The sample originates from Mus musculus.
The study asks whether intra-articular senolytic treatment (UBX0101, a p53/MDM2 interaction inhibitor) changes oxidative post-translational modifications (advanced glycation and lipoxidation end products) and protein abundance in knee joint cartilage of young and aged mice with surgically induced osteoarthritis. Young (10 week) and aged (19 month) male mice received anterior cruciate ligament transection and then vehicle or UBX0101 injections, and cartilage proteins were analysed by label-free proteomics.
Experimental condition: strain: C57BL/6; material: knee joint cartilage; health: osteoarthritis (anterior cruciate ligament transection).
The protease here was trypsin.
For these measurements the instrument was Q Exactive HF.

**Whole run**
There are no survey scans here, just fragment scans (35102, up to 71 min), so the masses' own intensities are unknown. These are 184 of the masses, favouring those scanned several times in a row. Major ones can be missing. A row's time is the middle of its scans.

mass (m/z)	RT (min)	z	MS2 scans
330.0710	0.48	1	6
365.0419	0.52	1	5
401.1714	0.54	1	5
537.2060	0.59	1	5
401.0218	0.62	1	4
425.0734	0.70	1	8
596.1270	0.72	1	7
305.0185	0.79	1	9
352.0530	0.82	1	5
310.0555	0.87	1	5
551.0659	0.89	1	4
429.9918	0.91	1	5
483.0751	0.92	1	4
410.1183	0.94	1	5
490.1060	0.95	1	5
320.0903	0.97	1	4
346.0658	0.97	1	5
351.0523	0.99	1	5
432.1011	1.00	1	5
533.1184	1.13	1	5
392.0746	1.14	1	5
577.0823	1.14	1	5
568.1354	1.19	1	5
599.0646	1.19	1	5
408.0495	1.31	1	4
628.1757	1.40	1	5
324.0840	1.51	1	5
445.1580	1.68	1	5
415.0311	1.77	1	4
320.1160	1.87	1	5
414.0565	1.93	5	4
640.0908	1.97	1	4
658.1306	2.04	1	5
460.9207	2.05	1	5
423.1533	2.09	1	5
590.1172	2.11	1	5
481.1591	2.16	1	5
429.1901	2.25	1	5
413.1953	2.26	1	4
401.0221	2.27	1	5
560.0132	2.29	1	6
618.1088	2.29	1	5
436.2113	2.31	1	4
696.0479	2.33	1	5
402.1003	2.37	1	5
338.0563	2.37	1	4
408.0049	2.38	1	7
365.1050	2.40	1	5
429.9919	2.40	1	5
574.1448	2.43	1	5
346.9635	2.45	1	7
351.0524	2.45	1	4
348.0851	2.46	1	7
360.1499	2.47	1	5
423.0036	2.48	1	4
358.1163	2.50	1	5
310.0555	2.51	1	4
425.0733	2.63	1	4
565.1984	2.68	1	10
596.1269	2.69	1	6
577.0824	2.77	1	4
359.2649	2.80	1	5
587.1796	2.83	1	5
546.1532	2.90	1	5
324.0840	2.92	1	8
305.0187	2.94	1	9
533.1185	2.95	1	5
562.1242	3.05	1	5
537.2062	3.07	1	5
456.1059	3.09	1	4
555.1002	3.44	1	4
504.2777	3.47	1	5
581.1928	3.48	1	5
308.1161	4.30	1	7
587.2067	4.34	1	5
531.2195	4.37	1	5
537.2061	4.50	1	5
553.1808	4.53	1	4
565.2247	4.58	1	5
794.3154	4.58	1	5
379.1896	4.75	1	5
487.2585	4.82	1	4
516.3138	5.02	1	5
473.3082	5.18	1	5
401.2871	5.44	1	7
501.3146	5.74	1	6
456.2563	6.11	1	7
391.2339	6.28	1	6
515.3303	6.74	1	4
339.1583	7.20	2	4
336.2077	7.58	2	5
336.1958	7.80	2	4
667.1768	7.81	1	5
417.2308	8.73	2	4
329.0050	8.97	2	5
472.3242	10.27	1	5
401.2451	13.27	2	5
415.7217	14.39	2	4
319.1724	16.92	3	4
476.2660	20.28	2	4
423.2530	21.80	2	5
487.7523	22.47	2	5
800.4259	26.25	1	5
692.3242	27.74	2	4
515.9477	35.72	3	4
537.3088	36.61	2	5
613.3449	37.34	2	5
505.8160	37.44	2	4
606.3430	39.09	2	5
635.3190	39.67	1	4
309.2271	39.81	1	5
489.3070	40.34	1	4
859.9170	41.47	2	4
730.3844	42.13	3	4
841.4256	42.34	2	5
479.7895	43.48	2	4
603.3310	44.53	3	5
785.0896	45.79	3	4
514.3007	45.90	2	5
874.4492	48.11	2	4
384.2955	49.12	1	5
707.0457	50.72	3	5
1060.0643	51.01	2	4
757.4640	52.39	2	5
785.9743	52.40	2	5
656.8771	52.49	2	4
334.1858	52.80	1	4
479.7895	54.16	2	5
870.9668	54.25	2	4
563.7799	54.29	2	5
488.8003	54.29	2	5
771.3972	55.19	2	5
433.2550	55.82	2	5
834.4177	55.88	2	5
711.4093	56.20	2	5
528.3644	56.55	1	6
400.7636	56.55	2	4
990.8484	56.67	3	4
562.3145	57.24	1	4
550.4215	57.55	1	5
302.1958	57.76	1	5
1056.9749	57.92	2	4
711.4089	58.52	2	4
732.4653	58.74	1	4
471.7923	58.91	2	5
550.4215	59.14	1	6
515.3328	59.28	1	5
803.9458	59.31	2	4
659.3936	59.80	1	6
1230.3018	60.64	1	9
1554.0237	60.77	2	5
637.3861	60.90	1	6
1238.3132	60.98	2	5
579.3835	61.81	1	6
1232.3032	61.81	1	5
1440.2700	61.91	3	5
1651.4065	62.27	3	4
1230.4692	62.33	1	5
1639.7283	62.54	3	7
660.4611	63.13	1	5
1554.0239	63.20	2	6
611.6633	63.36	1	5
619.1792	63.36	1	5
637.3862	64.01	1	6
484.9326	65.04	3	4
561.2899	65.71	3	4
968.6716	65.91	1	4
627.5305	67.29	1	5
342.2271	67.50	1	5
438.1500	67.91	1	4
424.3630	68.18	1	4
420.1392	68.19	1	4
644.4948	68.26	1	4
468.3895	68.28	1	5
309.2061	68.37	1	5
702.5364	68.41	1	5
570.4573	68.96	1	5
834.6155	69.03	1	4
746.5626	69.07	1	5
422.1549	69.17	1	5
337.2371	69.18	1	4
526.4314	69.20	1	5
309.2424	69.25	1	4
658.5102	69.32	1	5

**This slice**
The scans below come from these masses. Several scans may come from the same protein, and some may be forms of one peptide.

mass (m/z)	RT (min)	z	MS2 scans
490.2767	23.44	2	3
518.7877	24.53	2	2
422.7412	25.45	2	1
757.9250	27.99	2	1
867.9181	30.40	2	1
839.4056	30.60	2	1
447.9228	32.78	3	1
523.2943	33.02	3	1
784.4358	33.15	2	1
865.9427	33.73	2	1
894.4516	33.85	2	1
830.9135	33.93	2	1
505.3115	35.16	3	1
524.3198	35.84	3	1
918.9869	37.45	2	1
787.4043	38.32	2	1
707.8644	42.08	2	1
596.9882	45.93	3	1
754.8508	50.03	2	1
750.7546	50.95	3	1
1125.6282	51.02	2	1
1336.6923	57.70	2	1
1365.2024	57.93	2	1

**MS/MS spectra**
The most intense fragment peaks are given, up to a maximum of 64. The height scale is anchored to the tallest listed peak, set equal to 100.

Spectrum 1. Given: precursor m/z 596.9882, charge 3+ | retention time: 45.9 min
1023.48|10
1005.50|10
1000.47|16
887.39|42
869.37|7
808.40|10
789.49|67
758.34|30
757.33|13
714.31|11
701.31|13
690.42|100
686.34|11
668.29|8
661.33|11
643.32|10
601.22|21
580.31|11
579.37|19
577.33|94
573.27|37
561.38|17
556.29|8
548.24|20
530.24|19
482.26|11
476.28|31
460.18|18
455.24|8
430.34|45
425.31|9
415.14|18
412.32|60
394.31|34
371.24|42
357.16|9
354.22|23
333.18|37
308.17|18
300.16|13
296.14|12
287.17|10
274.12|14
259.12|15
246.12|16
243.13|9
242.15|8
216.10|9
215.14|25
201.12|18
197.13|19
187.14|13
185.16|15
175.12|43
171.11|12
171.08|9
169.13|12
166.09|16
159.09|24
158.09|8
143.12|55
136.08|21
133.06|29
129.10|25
Identified fragments:
158.09  y(1)-NH3
159.09  imm(W)
175.12  y(1)
287.17  b(2)
371.24  y(3)-H2O
415.14  int PDSD
476.28  y(4)
577.33  y(5)
601.22  int PDSDW
690.42  y(6)
701.31  b(6)
714.31  int PDSDWI
789.49  y(7)
869.37  b(7)-H2O
887.39  b(7)
1000.47  b(8)
Proposed peptides:
* (cam)-TKPDSDWIVITSTLR | 55%
* TK(cam)PDSDWIVITSTLR | 10%

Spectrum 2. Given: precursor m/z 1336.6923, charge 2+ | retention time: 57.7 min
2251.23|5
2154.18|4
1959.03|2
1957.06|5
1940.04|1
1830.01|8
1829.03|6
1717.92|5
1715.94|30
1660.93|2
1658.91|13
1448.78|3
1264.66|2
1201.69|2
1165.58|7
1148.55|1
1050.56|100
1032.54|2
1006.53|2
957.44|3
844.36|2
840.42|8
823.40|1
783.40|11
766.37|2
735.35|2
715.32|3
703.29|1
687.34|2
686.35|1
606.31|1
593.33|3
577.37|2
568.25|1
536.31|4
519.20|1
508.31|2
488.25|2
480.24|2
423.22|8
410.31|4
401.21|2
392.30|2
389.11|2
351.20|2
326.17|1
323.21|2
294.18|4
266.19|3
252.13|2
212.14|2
Identified fragments:
252.13  int GPP
294.18  int PPV
326.17  int PVE
351.20  int GPPV
401.21  y(3)
423.22  int PPVE
480.24  int PPTSP
488.25  y(4)
519.20  b(5)
536.31  int PPVEI
593.33  int PPVEIG
686.35  y(6)
715.32  b(7)
766.37  y(7)-NH3
783.40  y(7)
823.40  y(8)-NH3
840.42  y(8)
844.36  b(8)
957.44  b(9)
1032.54  y(10)-H2O
1050.56  y(10)
1148.55  y(11)-NH3
1165.58  y(11)
1264.66  y(12)
1448.78  y(14)
1658.91  y(16)
1715.94  y(17)
1829.03  y(18)
1940.04  y(19)-H2O
2154.18  y(21)
2251.23  y(22)
Proposed peptides:
* FGC(cam)GPPVEIGPILAVDPLGPPTSPER | 99%

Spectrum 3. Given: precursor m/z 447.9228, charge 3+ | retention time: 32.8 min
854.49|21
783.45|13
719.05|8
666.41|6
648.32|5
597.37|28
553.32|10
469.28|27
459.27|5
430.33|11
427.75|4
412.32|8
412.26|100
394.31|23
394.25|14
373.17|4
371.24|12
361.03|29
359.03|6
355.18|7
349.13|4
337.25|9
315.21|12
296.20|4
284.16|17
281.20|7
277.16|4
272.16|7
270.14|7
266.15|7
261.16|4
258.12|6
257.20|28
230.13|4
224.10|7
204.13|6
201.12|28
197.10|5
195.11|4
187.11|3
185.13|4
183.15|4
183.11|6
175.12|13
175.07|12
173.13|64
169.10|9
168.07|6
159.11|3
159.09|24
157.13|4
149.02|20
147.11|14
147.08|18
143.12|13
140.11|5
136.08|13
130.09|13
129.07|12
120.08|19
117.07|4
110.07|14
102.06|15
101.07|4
Identified fragments:
130.09  y(1)-NH3
147.08  a(2)
147.11  y(1)
159.09  imm(W)
175.07  b(2)
201.12  y(2)-NH3
266.15  int PPA
270.14  b(3)-H2O
272.16  int SLA
315.21  y(3)
394.25  y(4)-H2O
412.26  y(4)
427.75  y(7)^2
597.37  y(5)
783.45  y(6)
854.49  y(7)
Proposed peptides:
* SSISLAWK(cam)PPAK | 75%

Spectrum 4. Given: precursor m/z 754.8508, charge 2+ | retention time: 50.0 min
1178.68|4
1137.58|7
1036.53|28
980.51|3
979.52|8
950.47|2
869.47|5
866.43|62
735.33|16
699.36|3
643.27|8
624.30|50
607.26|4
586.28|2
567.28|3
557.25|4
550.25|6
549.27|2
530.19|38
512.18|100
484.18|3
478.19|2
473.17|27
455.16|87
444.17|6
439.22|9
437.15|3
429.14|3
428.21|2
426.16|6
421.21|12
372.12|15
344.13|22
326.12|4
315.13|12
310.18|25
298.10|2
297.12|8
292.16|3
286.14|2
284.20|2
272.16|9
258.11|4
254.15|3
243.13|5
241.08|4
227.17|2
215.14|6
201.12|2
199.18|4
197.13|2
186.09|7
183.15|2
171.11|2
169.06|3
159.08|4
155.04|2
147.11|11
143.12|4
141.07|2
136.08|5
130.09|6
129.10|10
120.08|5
Identified fragments:
129.10  y(1)-H2O
130.09  y(1)-NH3
136.08  imm(Y)
141.07  int TG-H2O
143.12  int GL-CO
147.11  y(1)
159.08  int TG
171.11  int GL
186.09  int GQ
197.13  int IT-H2O
199.18  int LI-CO
215.14  int IT
227.17  int LI
243.13  int IE
254.15  int ITG-H2O
258.11  int QE
272.16  int ITG
284.20  int GLI
292.16  y(2)-H2O
297.12  int EGQ-H2O
310.18  y(2)
315.13  int EGQ
344.13  a(3)
372.12  b(3)
421.21  y(3)-H2O
428.21  int IEGQ
439.22  y(3)
444.17  int EGQE
455.16  b(4)-H2O
473.17  b(4)
478.19  int GQEY
512.18  b(5)-H2O
530.19  b(5)
549.27  y(4)-H2O
550.25  y(4)-NH3
567.28  y(4)
624.30  y(5)
643.27  b(6)
735.33  y(6)-H2O
866.43  y(7)
979.52  y(8)
1036.53  y(9)
1137.58  y(10)
Proposed peptides:
* C(pyrocam)DITGLIEGQEYK | 70%

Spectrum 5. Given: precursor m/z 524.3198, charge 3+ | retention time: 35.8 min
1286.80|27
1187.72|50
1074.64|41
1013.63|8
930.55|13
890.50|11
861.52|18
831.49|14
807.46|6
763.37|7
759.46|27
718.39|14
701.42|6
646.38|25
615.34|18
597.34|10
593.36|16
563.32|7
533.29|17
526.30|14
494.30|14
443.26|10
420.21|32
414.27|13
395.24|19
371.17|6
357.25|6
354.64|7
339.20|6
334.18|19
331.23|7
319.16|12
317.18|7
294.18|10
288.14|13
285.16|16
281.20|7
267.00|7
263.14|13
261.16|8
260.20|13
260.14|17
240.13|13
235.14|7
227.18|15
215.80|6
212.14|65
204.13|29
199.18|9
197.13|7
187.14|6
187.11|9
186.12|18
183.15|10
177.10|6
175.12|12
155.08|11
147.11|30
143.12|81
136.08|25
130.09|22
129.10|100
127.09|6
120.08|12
Identified fragments:
129.10  y(1)-H2O
130.09  y(1)-NH3
143.12  a(1)
147.11  y(1)
260.20  y(2)
285.16  b(2)
294.18  int PPV
357.25  y(3)
395.24  b(7)-H2O^2
414.27  y(4)
593.36  y(6)-NH3
861.52  y(9)
1074.64  y(11)
1187.72  y(12)
1286.80  y(13)
Proposed peptides:
* (cam)-LNVLGRPGPPVGPIK | 75%

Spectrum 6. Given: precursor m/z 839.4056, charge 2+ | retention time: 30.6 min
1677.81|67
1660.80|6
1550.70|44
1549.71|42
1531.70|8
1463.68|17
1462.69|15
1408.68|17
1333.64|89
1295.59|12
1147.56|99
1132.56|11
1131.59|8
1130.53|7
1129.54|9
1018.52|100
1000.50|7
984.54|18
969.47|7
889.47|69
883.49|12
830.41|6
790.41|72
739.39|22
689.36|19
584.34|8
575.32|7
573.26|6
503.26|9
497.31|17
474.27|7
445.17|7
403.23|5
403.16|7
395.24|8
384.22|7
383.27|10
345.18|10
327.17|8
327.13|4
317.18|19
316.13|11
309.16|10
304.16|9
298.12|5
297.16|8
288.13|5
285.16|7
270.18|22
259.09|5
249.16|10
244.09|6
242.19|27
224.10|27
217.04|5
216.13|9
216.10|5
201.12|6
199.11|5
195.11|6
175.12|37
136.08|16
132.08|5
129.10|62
Identified fragments:
175.12  y(1)
199.11  b(2)-NH3
201.12  int VT
216.10  int TN
216.13  b(2)
259.09  int EE
288.13  int EW-CO
298.12  int EW-H2O
304.16  y(2)
316.13  int EW
327.17  b(3)-H2O
345.18  b(3)
403.16  int SEW
403.23  y(3)
445.17  int EWE
474.27  y(4)
575.32  y(5)
689.36  y(6)
790.41  y(7)
830.41  parent-H2O^2
889.47  y(8)
1000.50  y(9)-H2O
1018.52  y(9)
1129.54  y(10)-H2O
1130.53  y(10)-NH3
1147.56  y(10)
1333.64  y(11)
1462.69  y(12)
1463.68  y(12)+i
1531.70  y(13)-H2O
1549.71  y(13)
1677.81  parent
Proposed peptides:
* KSEWEEVTNTAVER | 99%

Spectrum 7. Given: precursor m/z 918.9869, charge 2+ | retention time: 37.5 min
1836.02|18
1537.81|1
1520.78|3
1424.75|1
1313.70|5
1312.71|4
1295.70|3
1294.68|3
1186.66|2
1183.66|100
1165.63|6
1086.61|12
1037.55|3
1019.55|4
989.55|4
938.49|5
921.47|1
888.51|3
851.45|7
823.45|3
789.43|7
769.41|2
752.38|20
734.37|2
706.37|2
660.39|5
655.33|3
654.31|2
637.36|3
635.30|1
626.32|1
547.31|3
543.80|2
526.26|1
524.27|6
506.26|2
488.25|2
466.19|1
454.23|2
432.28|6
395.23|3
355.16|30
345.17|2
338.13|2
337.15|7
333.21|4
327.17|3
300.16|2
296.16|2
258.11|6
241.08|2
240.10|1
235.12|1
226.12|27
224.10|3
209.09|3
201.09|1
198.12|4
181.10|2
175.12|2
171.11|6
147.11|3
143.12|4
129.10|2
Identified fragments:
129.10  y(1)-H2O
143.12  a(2)
147.11  y(1)
171.11  b(2)
198.12  int PQ-CO
201.09  int AE
226.12  int PQ
240.10  int QE-H2O
258.11  int QE
296.16  int PPT
300.16  b(3)
333.21  y(3)
337.15  int EPQ-H2O
355.16  int EPQ
395.23  int PPTV
432.28  y(4)
524.27  int PPTVE
543.80  y(10)^2
547.31  y(5)
626.32  a(6)
637.36  int PPTVEL
654.31  b(6)
655.33  int PTVELD
660.39  y(6)
769.41  y(14)^2
789.43  y(7)
888.51  y(8)
989.55  y(9)
1086.61  y(10)
1165.63  y(11)-H2O
1183.66  y(11)
1294.68  y(12)-H2O
1312.71  y(12)
1313.70  y(12)+i
1520.78  y(14)-NH3
1537.81  y(14)
Proposed peptides:
* VAEPQEPPTVELDVSVK | 99%

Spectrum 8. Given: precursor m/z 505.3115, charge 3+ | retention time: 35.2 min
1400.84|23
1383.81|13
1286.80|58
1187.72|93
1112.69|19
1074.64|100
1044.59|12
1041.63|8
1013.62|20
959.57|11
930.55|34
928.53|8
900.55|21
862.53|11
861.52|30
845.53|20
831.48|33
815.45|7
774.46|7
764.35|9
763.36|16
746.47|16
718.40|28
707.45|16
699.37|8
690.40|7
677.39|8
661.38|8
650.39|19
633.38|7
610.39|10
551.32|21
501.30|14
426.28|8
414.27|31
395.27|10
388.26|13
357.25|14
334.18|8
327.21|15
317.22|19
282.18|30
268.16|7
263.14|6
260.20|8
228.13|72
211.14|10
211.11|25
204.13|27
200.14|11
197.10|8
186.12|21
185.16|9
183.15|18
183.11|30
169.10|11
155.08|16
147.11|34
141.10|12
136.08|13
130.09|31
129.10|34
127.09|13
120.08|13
Identified fragments:
127.09  int PG-CO
129.10  y(1)-H2O
130.09  y(1)-NH3
147.11  y(1)
155.08  int PG
183.15  int PI-CO
200.14  a(2)
211.11  b(2)-NH3
211.14  int PI
228.13  b(2)
260.20  y(2)
268.16  int GPI
357.25  y(3)
414.27  y(4)
426.28  int VLGR
501.30  b(10)^2
610.39  y(6)
707.45  y(7)
861.52  y(9)
1074.64  y(11)
1187.72  y(12)
1286.80  y(13)
1383.81  y(14)-NH3
1400.84  y(14)
Proposed peptides:
* LNVLGRPGPPVGPIK | 99%

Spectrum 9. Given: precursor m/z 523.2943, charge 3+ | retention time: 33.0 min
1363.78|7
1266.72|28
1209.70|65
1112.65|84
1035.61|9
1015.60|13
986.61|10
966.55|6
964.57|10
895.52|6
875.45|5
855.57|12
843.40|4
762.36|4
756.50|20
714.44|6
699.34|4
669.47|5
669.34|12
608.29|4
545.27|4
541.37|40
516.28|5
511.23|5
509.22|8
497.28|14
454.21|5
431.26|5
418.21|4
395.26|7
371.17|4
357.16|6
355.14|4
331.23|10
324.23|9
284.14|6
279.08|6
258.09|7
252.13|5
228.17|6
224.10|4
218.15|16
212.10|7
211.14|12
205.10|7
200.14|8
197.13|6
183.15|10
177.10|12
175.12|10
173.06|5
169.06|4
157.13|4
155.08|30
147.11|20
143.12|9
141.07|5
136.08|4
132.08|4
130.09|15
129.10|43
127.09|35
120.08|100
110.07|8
Identified fragments:
120.08  imm(F)
127.09  int GP-CO
129.10  y(1)-H2O
130.09  y(1)-NH3
147.11  y(1)
155.08  int GP
177.10  a(2)
183.15  int PL-CO
200.14  y(2)-H2O
205.10  b(2)
211.14  int PL
212.10  int GPG
218.15  y(2)
252.13  int PGP
258.09  int PC(cam)
284.14  b(3)-H2O
324.23  int PLL
331.23  y(3)
355.14  int PPC(cam)
357.16  int PC(cam)V
395.26  int PLLA
454.21  int PPC(cam)V
509.22  int PGPPC(cam)
541.37  y(5)
608.29  int PGPPC(cam)V
669.34  int PPC(cam)VSK
669.47  y(6)
756.50  y(7)
855.57  y(8)
1015.60  y(9)
1112.65  y(10)
1209.70  y(11)
1266.72  y(12)
1363.78  y(13)
Proposed peptides:
* FGPGPPC(cam)VSKPLLAK | 99%

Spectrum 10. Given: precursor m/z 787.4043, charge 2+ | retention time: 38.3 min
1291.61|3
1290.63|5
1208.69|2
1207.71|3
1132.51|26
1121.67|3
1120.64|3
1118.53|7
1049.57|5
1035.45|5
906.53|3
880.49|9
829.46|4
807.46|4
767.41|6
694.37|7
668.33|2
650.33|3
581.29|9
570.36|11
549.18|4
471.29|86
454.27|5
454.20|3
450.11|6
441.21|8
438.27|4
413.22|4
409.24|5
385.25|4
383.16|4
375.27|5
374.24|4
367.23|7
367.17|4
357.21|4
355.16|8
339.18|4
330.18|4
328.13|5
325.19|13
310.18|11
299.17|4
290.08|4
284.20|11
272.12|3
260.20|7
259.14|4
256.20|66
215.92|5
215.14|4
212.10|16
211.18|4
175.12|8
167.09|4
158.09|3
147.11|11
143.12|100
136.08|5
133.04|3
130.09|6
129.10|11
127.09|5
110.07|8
Identified fragments:
129.10  y(1)-H2O
130.09  y(1)-NH3
133.04  imm(C(cam))
143.12  a(1)
147.11  y(1)
212.10  int PN
215.14  int LT
256.20  a(2)
260.20  y(2)
284.20  b(2)
290.08  int C(cam)E
325.19  int PNL
357.21  y(3)-NH3
367.23  b(3)-H2O
374.24  y(3)
385.25  b(3)
438.27  b(4)-H2O
450.11  int C(cam)EC(cam)
454.27  y(4)-NH3
471.29  y(4)
549.18  int C(cam)EC(cam)V
570.36  y(5)
829.46  y(7)
1118.53  y(9)
1290.63  y(11)
Proposed peptides:
* (cam)-LLTAC(cam)EC(cam)VVPNLK | 75%

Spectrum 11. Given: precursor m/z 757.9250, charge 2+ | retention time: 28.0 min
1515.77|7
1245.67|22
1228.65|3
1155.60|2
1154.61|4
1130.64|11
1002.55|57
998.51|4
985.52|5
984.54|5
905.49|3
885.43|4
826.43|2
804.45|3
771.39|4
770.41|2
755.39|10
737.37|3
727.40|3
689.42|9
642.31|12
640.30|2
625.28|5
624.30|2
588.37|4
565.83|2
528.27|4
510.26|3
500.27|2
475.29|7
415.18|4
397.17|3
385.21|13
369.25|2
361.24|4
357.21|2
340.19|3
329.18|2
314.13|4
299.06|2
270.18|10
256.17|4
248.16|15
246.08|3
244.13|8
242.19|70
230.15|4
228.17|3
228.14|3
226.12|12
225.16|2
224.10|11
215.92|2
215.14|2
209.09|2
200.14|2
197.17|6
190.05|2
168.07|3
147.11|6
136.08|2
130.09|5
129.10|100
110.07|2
Identified fragments:
129.10  a(1)
130.09  y(1)-NH3
147.11  y(1)
200.14  int LN-CO
215.14  int TL
228.14  int LN
230.15  y(2)-H2O
242.19  a(2)
244.13  int DK
248.16  y(2)
270.18  b(2)
314.13  int PTD
329.18  int TLN
357.21  a(3)
361.24  y(3)
385.21  b(3)
415.18  int PTDT
475.29  y(4)
528.27  int PTDTL
565.83  y(10)^2
588.37  y(5)
642.31  int PTDTLN
689.42  y(6)
804.45  y(7)
826.43  b(7)
905.49  y(8)
984.54  y(9)-H2O
985.52  y(9)-NH3
1002.55  y(9)
1130.64  y(10)
1154.61  b(10)
1228.65  y(11)-NH3
1245.67  y(11)
Proposed peptides:
* (cam)-VIDKPTDTLNITK | 70%

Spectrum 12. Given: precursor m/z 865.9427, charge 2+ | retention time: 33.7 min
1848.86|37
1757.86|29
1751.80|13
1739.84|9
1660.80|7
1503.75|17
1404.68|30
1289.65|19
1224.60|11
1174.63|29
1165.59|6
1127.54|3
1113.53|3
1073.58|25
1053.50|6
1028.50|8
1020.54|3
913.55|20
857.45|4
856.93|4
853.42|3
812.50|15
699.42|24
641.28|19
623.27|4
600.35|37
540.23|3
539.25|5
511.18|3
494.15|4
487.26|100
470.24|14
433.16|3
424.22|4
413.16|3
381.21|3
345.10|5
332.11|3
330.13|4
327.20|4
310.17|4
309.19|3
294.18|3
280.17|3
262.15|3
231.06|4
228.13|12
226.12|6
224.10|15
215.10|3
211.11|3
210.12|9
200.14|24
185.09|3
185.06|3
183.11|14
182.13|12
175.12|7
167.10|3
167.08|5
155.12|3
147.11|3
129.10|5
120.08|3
Identified fragments:
175.12  y(1)
200.14  a(2)
210.12  b(2)-H2O
211.11  b(2)-NH3
215.10  int VD
226.12  int PQ
228.13  b(2)
231.06  int DD
262.15  y(2)
309.19  b(3)-H2O
310.17  b(3)-NH3
327.20  b(3)
330.13  int VDD
332.11  int DDT
424.22  b(4)-H2O
470.24  y(4)-NH3
487.26  y(4)
539.25  b(5)-H2O
540.23  b(5)-NH3
600.35  y(5)
641.28  b(6)-NH3
699.42  y(6)
812.50  y(7)
856.93  parent-H2O^2
913.55  y(8)
1073.58  y(9)
1113.53  b(10)-H2O
1174.63  y(10)
1289.65  y(11)
1404.68  y(12)
1503.75  y(13)
Proposed peptides:
* QVVDDTC(cam)TLVIPQSR | 99%

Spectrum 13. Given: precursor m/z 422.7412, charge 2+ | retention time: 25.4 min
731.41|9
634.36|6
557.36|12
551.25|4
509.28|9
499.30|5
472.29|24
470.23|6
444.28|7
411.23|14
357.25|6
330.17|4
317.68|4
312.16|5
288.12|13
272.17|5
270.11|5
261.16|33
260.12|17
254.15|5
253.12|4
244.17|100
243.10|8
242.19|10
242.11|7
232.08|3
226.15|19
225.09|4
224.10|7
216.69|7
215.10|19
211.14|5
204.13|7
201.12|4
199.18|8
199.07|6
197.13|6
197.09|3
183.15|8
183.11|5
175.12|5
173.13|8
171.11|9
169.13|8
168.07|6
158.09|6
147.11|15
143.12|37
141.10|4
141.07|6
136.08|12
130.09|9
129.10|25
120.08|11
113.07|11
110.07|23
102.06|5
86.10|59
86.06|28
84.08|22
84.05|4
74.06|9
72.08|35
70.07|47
Identified fragments:
70.07  imm(P)
74.06  imm(T)
84.05  imm(E-H2O)
84.08  imm(K-NH3)
86.10  imm(L/I)
102.06  imm(E)
129.10  y(1)-H2O
130.09  y(1)-NH3
147.11  y(1)
226.15  y(2)-H2O
244.17  y(2)
260.12  a(2)
270.11  b(2)-H2O
288.12  b(2)
312.16  int ELS-H2O
330.17  int ELS
357.25  y(3)
444.28  y(4)
470.23  b(4)-H2O
557.36  y(5)
Proposed peptides:
* (cam)-TELSIPK | 70%

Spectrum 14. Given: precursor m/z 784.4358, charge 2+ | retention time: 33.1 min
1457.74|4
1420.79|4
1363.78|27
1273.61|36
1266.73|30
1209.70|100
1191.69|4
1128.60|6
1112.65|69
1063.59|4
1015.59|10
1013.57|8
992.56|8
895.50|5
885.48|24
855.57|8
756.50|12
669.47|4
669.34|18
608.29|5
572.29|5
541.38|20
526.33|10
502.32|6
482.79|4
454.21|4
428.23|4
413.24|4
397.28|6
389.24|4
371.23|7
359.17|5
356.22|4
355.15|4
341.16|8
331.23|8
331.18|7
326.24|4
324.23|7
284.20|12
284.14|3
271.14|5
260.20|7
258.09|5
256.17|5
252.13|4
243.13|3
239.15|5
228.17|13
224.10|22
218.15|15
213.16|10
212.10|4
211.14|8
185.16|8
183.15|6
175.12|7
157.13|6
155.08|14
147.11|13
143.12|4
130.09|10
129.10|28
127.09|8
The same neutral mass as scan 9, at another charge and at about the same time. Recurring here: scan 9's y(6), y(7), y(8), y(9), y(10), y(11), y(12) and y(13).
Identified fragments:
127.09  int GP-CO
129.10  y(1)-H2O
130.09  y(1)-NH3
147.11  y(1)
155.08  int GP
183.15  int PL-CO
211.14  int PL
212.10  int GPG
218.15  y(2)
252.13  int PGP
258.09  int PC(cam)
284.14  b(3)-H2O
324.23  int PLL
331.18  a(4)
331.23  y(3)
341.16  b(4)-H2O
355.15  int PPC(cam)
359.17  b(4)
454.21  int PPC(cam)V
541.38  y(5)
572.29  int PC(cam)VSK
608.29  int PGPPC(cam)V
669.34  int PPC(cam)VSK
669.47  y(6)
756.50  y(7)
855.57  y(8)
1015.59  y(9)
1112.65  y(10)
1191.69  y(11)-H2O
1209.70  y(11)
1266.73  y(12)
1363.78  y(13)
1420.79  y(14)
Proposed peptides:
* FGPGPPC(cam)VSKPLLAK | 99%

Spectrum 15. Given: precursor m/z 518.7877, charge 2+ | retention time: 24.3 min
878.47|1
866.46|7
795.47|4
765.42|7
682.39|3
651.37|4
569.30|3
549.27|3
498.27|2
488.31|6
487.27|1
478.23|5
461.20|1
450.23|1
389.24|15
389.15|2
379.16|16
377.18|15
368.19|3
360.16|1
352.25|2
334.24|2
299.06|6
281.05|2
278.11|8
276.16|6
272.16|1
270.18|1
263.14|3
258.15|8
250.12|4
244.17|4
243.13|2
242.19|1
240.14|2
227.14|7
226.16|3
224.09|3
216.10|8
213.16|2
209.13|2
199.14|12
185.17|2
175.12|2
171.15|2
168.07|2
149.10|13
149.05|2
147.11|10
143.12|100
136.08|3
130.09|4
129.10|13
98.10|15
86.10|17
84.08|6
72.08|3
Identified fragments:
72.08  imm(V)
84.08  imm(K-NH3)
86.10  imm(L/I)
129.10  y(1)-H2O
130.09  y(1)-NH3
136.08  imm(Y)
143.12  a(1)
147.11  y(1)
185.17  int VI-CO
213.16  int VI
216.10  int TN
243.13  int IE
244.17  a(2)
250.12  int NY-CO
258.15  y(2)-H2O
263.14  int YV
272.16  b(2)
276.16  y(2)
278.11  int NY
368.19  b(3)-H2O
377.18  int NYV
379.16  int TNY
389.24  y(3)
478.23  int TNYV
488.31  y(4)
549.27  b(4)
651.37  y(5)
765.42  y(6)
866.46  y(7)
Proposed peptides:
* (cam)-ITNYVIEK | 45%
* (cam)-ITNYVLEK | 45%

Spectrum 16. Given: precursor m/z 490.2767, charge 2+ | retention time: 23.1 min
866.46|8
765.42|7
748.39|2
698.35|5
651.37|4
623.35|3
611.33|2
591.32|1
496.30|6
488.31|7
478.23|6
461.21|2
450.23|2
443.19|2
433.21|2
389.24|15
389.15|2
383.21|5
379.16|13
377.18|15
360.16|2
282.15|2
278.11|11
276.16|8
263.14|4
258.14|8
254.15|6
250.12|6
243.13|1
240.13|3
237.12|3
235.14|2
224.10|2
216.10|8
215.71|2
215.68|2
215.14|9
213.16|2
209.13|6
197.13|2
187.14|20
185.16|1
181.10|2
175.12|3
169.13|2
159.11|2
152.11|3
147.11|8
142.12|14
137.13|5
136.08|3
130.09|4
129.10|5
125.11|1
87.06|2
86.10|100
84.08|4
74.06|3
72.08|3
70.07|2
Identified fragments:
72.08  imm(V)
74.06  imm(T)
84.08  imm(K-NH3)
86.10  imm(L/I)
87.06  imm(N)
129.10  y(1)-H2O
130.09  y(1)-NH3
136.08  imm(Y)
147.11  y(1)
185.16  int VI-CO
187.14  a(2)
197.13  b(2)-H2O
213.16  int VI
215.14  b(2)
216.10  int TN
235.14  int YV-CO
243.13  int IE
250.12  int NY-CO
258.14  y(2)-H2O
263.14  int YV
276.16  y(2)
278.11  int NY
377.18  int NYV
379.16  int TNY
383.21  y(6)^2
389.24  y(3)
478.23  int TNYV
488.31  y(4)
591.32  b(5)
651.37  y(5)
748.39  y(6)-NH3
765.42  y(6)
866.46  y(7)
Proposed peptides:
* ITNYVIEK | 50%
* ITNYVLEK | 50%

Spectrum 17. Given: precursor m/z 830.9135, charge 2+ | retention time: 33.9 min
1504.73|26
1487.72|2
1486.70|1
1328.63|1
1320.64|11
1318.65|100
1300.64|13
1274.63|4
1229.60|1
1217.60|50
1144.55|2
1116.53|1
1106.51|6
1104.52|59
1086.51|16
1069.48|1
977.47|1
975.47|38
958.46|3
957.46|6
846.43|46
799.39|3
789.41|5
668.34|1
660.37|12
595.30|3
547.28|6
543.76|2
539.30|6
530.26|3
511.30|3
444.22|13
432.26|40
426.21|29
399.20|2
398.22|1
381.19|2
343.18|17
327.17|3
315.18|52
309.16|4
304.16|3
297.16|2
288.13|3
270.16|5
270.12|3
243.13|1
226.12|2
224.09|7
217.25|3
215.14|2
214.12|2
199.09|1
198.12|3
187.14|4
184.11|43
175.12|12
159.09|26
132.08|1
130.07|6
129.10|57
Identified fragments:
129.10  a(1)
159.09  imm(W)
175.12  y(1)
187.14  int TI-CO
215.14  int TI
243.13  int IE
270.12  int WT-H2O
288.13  int WT
304.16  y(2)
315.18  a(2)
343.18  b(2)
426.21  b(3)-H2O
432.26  y(3)
444.22  b(3)
530.26  y(4)-NH3
539.30  b(4)-H2O
547.28  y(4)
660.37  y(5)
668.34  b(5)-H2O
789.41  y(6)
846.43  y(7)
957.46  y(8)-H2O
958.46  y(8)-NH3
975.47  y(8)
1086.51  y(9)-H2O
1104.52  y(9)
1217.60  y(10)
1300.64  y(11)-H2O
1318.65  y(11)
1486.70  b(12)
1487.72  b(12)+i
1504.73  y(12)
Proposed peptides:
* (cam)-VWTIEEGELDKER | 85%

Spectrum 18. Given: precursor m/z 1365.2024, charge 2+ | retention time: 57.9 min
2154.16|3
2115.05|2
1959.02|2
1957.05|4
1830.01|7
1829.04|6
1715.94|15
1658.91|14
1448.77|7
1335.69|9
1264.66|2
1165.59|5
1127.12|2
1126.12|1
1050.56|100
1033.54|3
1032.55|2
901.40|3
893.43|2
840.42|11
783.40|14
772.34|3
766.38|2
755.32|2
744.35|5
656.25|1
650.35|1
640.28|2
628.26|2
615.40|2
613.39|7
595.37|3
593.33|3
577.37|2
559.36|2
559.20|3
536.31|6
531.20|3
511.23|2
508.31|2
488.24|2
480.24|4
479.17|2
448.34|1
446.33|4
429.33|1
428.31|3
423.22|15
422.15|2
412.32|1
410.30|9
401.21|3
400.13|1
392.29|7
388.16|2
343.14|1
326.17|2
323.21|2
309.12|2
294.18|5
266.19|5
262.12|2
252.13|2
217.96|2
Compared with scan 2, the neutral mass is about 57.02 Da heavier. The peaks in common include that scan's y(10), y(11), y(12), y(14), y(16), y(17), y(18) and y(21). Shifted by that mass: scan 2's b(7) to 772.34, b(8) to 901.40.
Identified fragments:
252.13  int GPP
262.12  b(2)
294.18  int PPV
326.17  int PVE
401.21  y(3)
422.15  b(3)
423.22  int PPVE
479.17  b(4)
480.24  int PPTSP
488.24  y(4)
536.31  int PPVEI
593.33  int PPVEIG
744.35  a(7)
766.38  y(7)-NH3
772.34  b(7)
783.40  y(7)
840.42  y(8)
901.40  b(8)
1032.55  y(10)-H2O
1033.54  y(10)-NH3
1050.56  y(10)
1126.12  y(22)^2
1165.59  y(11)
1264.66  y(12)
1335.69  y(13)
1448.77  y(14)
1658.91  y(16)
1715.94  y(17)
1829.04  y(18)
2154.16  y(21)
Proposed peptides:
* (cam)-FGC(cam)GPPVEIGPILAVDPLGPPTSPER | 70%

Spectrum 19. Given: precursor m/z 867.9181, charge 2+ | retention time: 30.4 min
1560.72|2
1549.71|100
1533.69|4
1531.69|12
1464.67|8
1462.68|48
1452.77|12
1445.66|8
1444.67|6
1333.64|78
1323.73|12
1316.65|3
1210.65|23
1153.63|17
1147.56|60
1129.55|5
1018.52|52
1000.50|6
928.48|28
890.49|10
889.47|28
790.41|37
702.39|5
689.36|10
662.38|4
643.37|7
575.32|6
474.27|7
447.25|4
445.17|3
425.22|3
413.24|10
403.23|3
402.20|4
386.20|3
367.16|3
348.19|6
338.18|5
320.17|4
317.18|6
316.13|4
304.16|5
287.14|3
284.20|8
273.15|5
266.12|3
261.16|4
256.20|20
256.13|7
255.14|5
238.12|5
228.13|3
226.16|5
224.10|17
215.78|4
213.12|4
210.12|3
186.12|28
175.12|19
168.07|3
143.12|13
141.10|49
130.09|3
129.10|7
Compared with scan 6, the neutral mass is about 57.02 Da heavier. Shared peaks include scan 6's y(6), y(7), y(8), y(9), y(10), y(11), y(12) and y(13). Moved by the same mass: scan 6's b(2) to 273.15, b(3) to 402.20.
Identified fragments:
175.12  y(1)
186.12  b(1)
255.14  b(2)-H2O
256.13  b(2)-NH3
273.15  b(2)
287.14  y(2)-NH3
304.16  y(2)
316.13  int EW
386.20  y(3)-NH3
402.20  b(3)
403.23  y(3)
445.17  int EWE
474.27  y(4)
575.32  y(5)
689.36  y(6)
790.41  y(7)
889.47  y(8)
1000.50  y(9)-H2O
1018.52  y(9)
1129.55  y(10)-H2O
1147.56  y(10)
1333.64  y(11)
1444.67  y(12)-H2O
1445.66  y(12)-NH3
1462.68  y(12)
1531.69  y(13)-H2O
1549.71  y(13)
1560.72  b(13)
Proposed peptides:
* (cam)-KSEWEEVTNTAVER | 90%

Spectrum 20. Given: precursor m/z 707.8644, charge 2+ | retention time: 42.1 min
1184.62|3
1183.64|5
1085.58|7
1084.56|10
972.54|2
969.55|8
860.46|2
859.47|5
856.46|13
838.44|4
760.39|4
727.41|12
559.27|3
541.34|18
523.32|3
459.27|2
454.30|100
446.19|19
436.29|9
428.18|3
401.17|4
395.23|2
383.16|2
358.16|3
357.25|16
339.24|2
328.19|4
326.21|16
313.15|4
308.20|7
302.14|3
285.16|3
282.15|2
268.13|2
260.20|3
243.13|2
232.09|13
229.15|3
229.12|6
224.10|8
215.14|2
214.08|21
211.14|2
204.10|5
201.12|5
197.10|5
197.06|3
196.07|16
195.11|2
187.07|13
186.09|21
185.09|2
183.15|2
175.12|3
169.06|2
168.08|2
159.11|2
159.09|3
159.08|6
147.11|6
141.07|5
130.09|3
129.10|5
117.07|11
Identified fragments:
117.07  a(1)
129.10  y(1)-H2O
130.09  y(1)-NH3
147.11  y(1)
159.09  imm(W)
183.15  int PL-CO
185.09  int SP
195.11  int PP
201.12  int DL-CO
204.10  a(2)
211.14  int PL
214.08  b(2)-H2O
215.14  int LE-CO
229.12  int DL
232.09  b(2)
243.13  int LE
260.20  y(2)
282.15  int SPP
302.14  int SVD
308.20  int PPL
313.15  b(3)-H2O
328.19  int VDL
339.24  y(3)-H2O
357.25  y(3)
358.16  int DLE
395.23  int SPPL
428.18  b(4)-H2O
436.29  y(4)-H2O
446.19  b(4)
454.30  y(4)
523.32  y(5)-H2O
541.34  y(5)
559.27  b(5)
727.41  y(6)
838.44  y(7)-H2O
856.46  y(7)
969.55  y(8)
1084.56  y(9)
1183.64  y(10)
Proposed peptides:
* (cam)-SSVDLEWSPPLK | 70%

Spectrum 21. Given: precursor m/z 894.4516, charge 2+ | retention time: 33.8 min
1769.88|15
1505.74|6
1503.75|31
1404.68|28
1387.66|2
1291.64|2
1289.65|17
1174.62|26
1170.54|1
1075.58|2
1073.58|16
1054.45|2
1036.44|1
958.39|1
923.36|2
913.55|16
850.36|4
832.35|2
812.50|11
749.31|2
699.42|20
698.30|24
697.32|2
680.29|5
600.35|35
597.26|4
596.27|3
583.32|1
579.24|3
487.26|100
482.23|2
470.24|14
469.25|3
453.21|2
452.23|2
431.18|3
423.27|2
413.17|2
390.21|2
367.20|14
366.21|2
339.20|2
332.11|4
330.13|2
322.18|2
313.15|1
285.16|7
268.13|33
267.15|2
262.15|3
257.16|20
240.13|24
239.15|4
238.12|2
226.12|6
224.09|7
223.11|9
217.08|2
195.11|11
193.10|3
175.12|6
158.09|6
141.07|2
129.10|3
Identified fragments: none made
Proposed peptides: none found

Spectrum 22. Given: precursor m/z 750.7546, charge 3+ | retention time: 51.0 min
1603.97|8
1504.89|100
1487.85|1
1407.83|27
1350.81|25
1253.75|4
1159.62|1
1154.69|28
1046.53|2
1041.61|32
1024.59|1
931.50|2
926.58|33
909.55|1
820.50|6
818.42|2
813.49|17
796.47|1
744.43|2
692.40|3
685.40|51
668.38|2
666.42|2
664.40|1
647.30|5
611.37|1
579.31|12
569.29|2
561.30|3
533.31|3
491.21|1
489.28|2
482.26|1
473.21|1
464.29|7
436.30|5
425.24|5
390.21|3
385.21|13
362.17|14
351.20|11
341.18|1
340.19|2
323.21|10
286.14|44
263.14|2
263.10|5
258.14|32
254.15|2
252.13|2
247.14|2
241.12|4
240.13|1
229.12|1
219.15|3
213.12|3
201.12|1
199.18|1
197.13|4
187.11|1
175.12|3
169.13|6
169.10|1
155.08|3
Identified fragments:
155.08  int PG
169.13  int VP-CO
175.12  y(1)
197.13  int VP
201.12  int VT
219.15  int VF-CO
229.12  int EV
247.14  int VF
252.13  int PGP
254.15  int VPG
258.14  a(2)
263.10  int FD
286.14  b(2)
351.20  int VPGP
362.17  int VFD
385.21  b(3)
390.21  y(3)
425.24  int PVLD
464.29  int PGPVL
489.28  y(4)
491.21  int EVFD
579.31  int PGPVLD
647.30  b(5)
668.38  y(6)-NH3
685.40  y(6)
744.43  y(14)-NH3^2
796.47  y(7)-NH3
813.49  y(7)
909.55  y(8)-NH3
926.58  y(8)
1041.61  y(9)
1154.69  y(10)
1253.75  y(11)
1350.81  y(12)
1407.83  y(13)
1487.85  y(14)-NH3
1504.89  y(14)
1603.97  y(15)
Proposed peptides:
* (cam)-VEVFDVPGPVLDLKPVVTNR | 70%

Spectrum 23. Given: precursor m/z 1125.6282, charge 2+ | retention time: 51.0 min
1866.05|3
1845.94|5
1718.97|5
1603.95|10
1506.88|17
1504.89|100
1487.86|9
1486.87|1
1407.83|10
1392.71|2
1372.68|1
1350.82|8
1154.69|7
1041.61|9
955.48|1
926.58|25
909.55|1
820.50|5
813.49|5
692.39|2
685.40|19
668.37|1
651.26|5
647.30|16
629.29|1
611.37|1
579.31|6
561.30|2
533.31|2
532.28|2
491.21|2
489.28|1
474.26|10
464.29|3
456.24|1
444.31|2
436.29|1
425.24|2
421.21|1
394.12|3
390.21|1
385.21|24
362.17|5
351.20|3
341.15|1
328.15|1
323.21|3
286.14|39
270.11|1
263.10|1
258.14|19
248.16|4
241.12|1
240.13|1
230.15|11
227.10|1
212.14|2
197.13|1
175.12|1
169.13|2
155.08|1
Identified fragments:
155.08  int PG
169.13  int VP-CO
175.12  y(1)
197.13  int VP
258.14  a(2)
263.10  int FD
286.14  b(2)
351.20  int VPGP
362.17  int VFD
385.21  b(3)
390.21  y(3)
425.24  int PVLD
464.29  int PGPVL
489.28  y(4)
491.21  int EVFD
532.28  b(4)
579.31  int PGPVLD
629.29  b(5)-H2O
647.30  b(5)
668.37  y(6)-NH3
685.40  y(6)
813.49  y(7)
909.55  y(8)-NH3
926.58  y(8)
1041.61  y(9)
1154.69  y(10)
1350.82  y(12)
1407.83  y(13)
1486.87  y(14)-H2O
1487.86  y(14)-NH3
1504.89  y(14)
1603.95  y(15)
1718.97  y(16)
1866.05  y(17)
Proposed peptides:
* (cam)-VEVFDVPGPVLDLKPVVTNR | 70%

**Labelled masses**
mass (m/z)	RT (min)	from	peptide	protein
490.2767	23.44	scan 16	ITNYVIEK (I or L uncertain)	Ttn
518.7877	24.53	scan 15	(cam)-ITNYVIEK (I or L uncertain)	Ttn
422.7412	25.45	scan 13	(cam)-TELSIPK (uncertain)	Ttn, if the peptide is right
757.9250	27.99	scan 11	(cam)-VIDKPTDTLNITK (uncertain)	Ttn, if the peptide is right
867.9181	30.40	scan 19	(cam)-KSEWEEVTNTAVER	Ttn
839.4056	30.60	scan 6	KSEWEEVTNTAVER	Ttn
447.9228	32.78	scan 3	SSISLAWK(cam)PPAK (uncertain)	Ttn, if the peptide is right
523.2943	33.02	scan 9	FGPGPPC(cam)VSKPLLAK	Ttn
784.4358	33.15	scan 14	FGPGPPC(cam)VSKPLLAK	Ttn
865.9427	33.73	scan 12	QVVDDTC(cam)TLVIPQSR	Ttn
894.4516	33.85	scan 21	not assigned	-
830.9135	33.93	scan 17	(cam)-VWTIEEGELDKER	Ttn
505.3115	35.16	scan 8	LNVLGRPGPPVGPIK	Ttn
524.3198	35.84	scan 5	(cam)-LNVLGRPGPPVGPIK (uncertain)	Ttn, if the peptide is right
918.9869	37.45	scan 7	VAEPQEPPTVELDVSVK	Ttn
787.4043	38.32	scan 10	(cam)-LLTAC(cam)EC(cam)VVPNLK (uncertain)	Ttn, if the peptide is right
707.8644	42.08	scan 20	(cam)-SSVDLEWSPPLK (uncertain)	Ttn, if the peptide is right
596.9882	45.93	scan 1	(cam)-TKPDSDWIVITSTLR (uncertain)	Ttn, if the peptide is right
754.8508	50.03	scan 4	C(pyrocam)DITGLIEGQEYK (uncertain)	Ttn, if the peptide is right
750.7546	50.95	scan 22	(cam)-VEVFDVPGPVLDLKPVVTNR (uncertain)	Ttn, if the peptide is right
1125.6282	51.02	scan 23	(cam)-VEVFDVPGPVLDLKPVVTNR (uncertain)	Ttn, if the peptide is right
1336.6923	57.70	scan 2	FGC(cam)GPPVEIGPILAVDPLGPPTSPER	Ttn
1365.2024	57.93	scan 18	(cam)-FGC(cam)GPPVEIGPILAVDPLGPPTSPER (uncertain)	Ttn, if the peptide is right

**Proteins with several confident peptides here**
- Scans 2, 6, 7, 8, 9, 12, 14, 15, 16, 17 and 19: 8 peptides of Titin (Ttn, A2ASS6). These scans cover residues 16672-16686, 16884-16900, 16926-16938, 17064-17089, 17332-17345, 17962-17976, 18000-18014 and 18038-18045 of its 35213 residues. Scans 1, 3, 4, 5, 10, 11, 13, 18, 20, 22 and 23 may belong here too.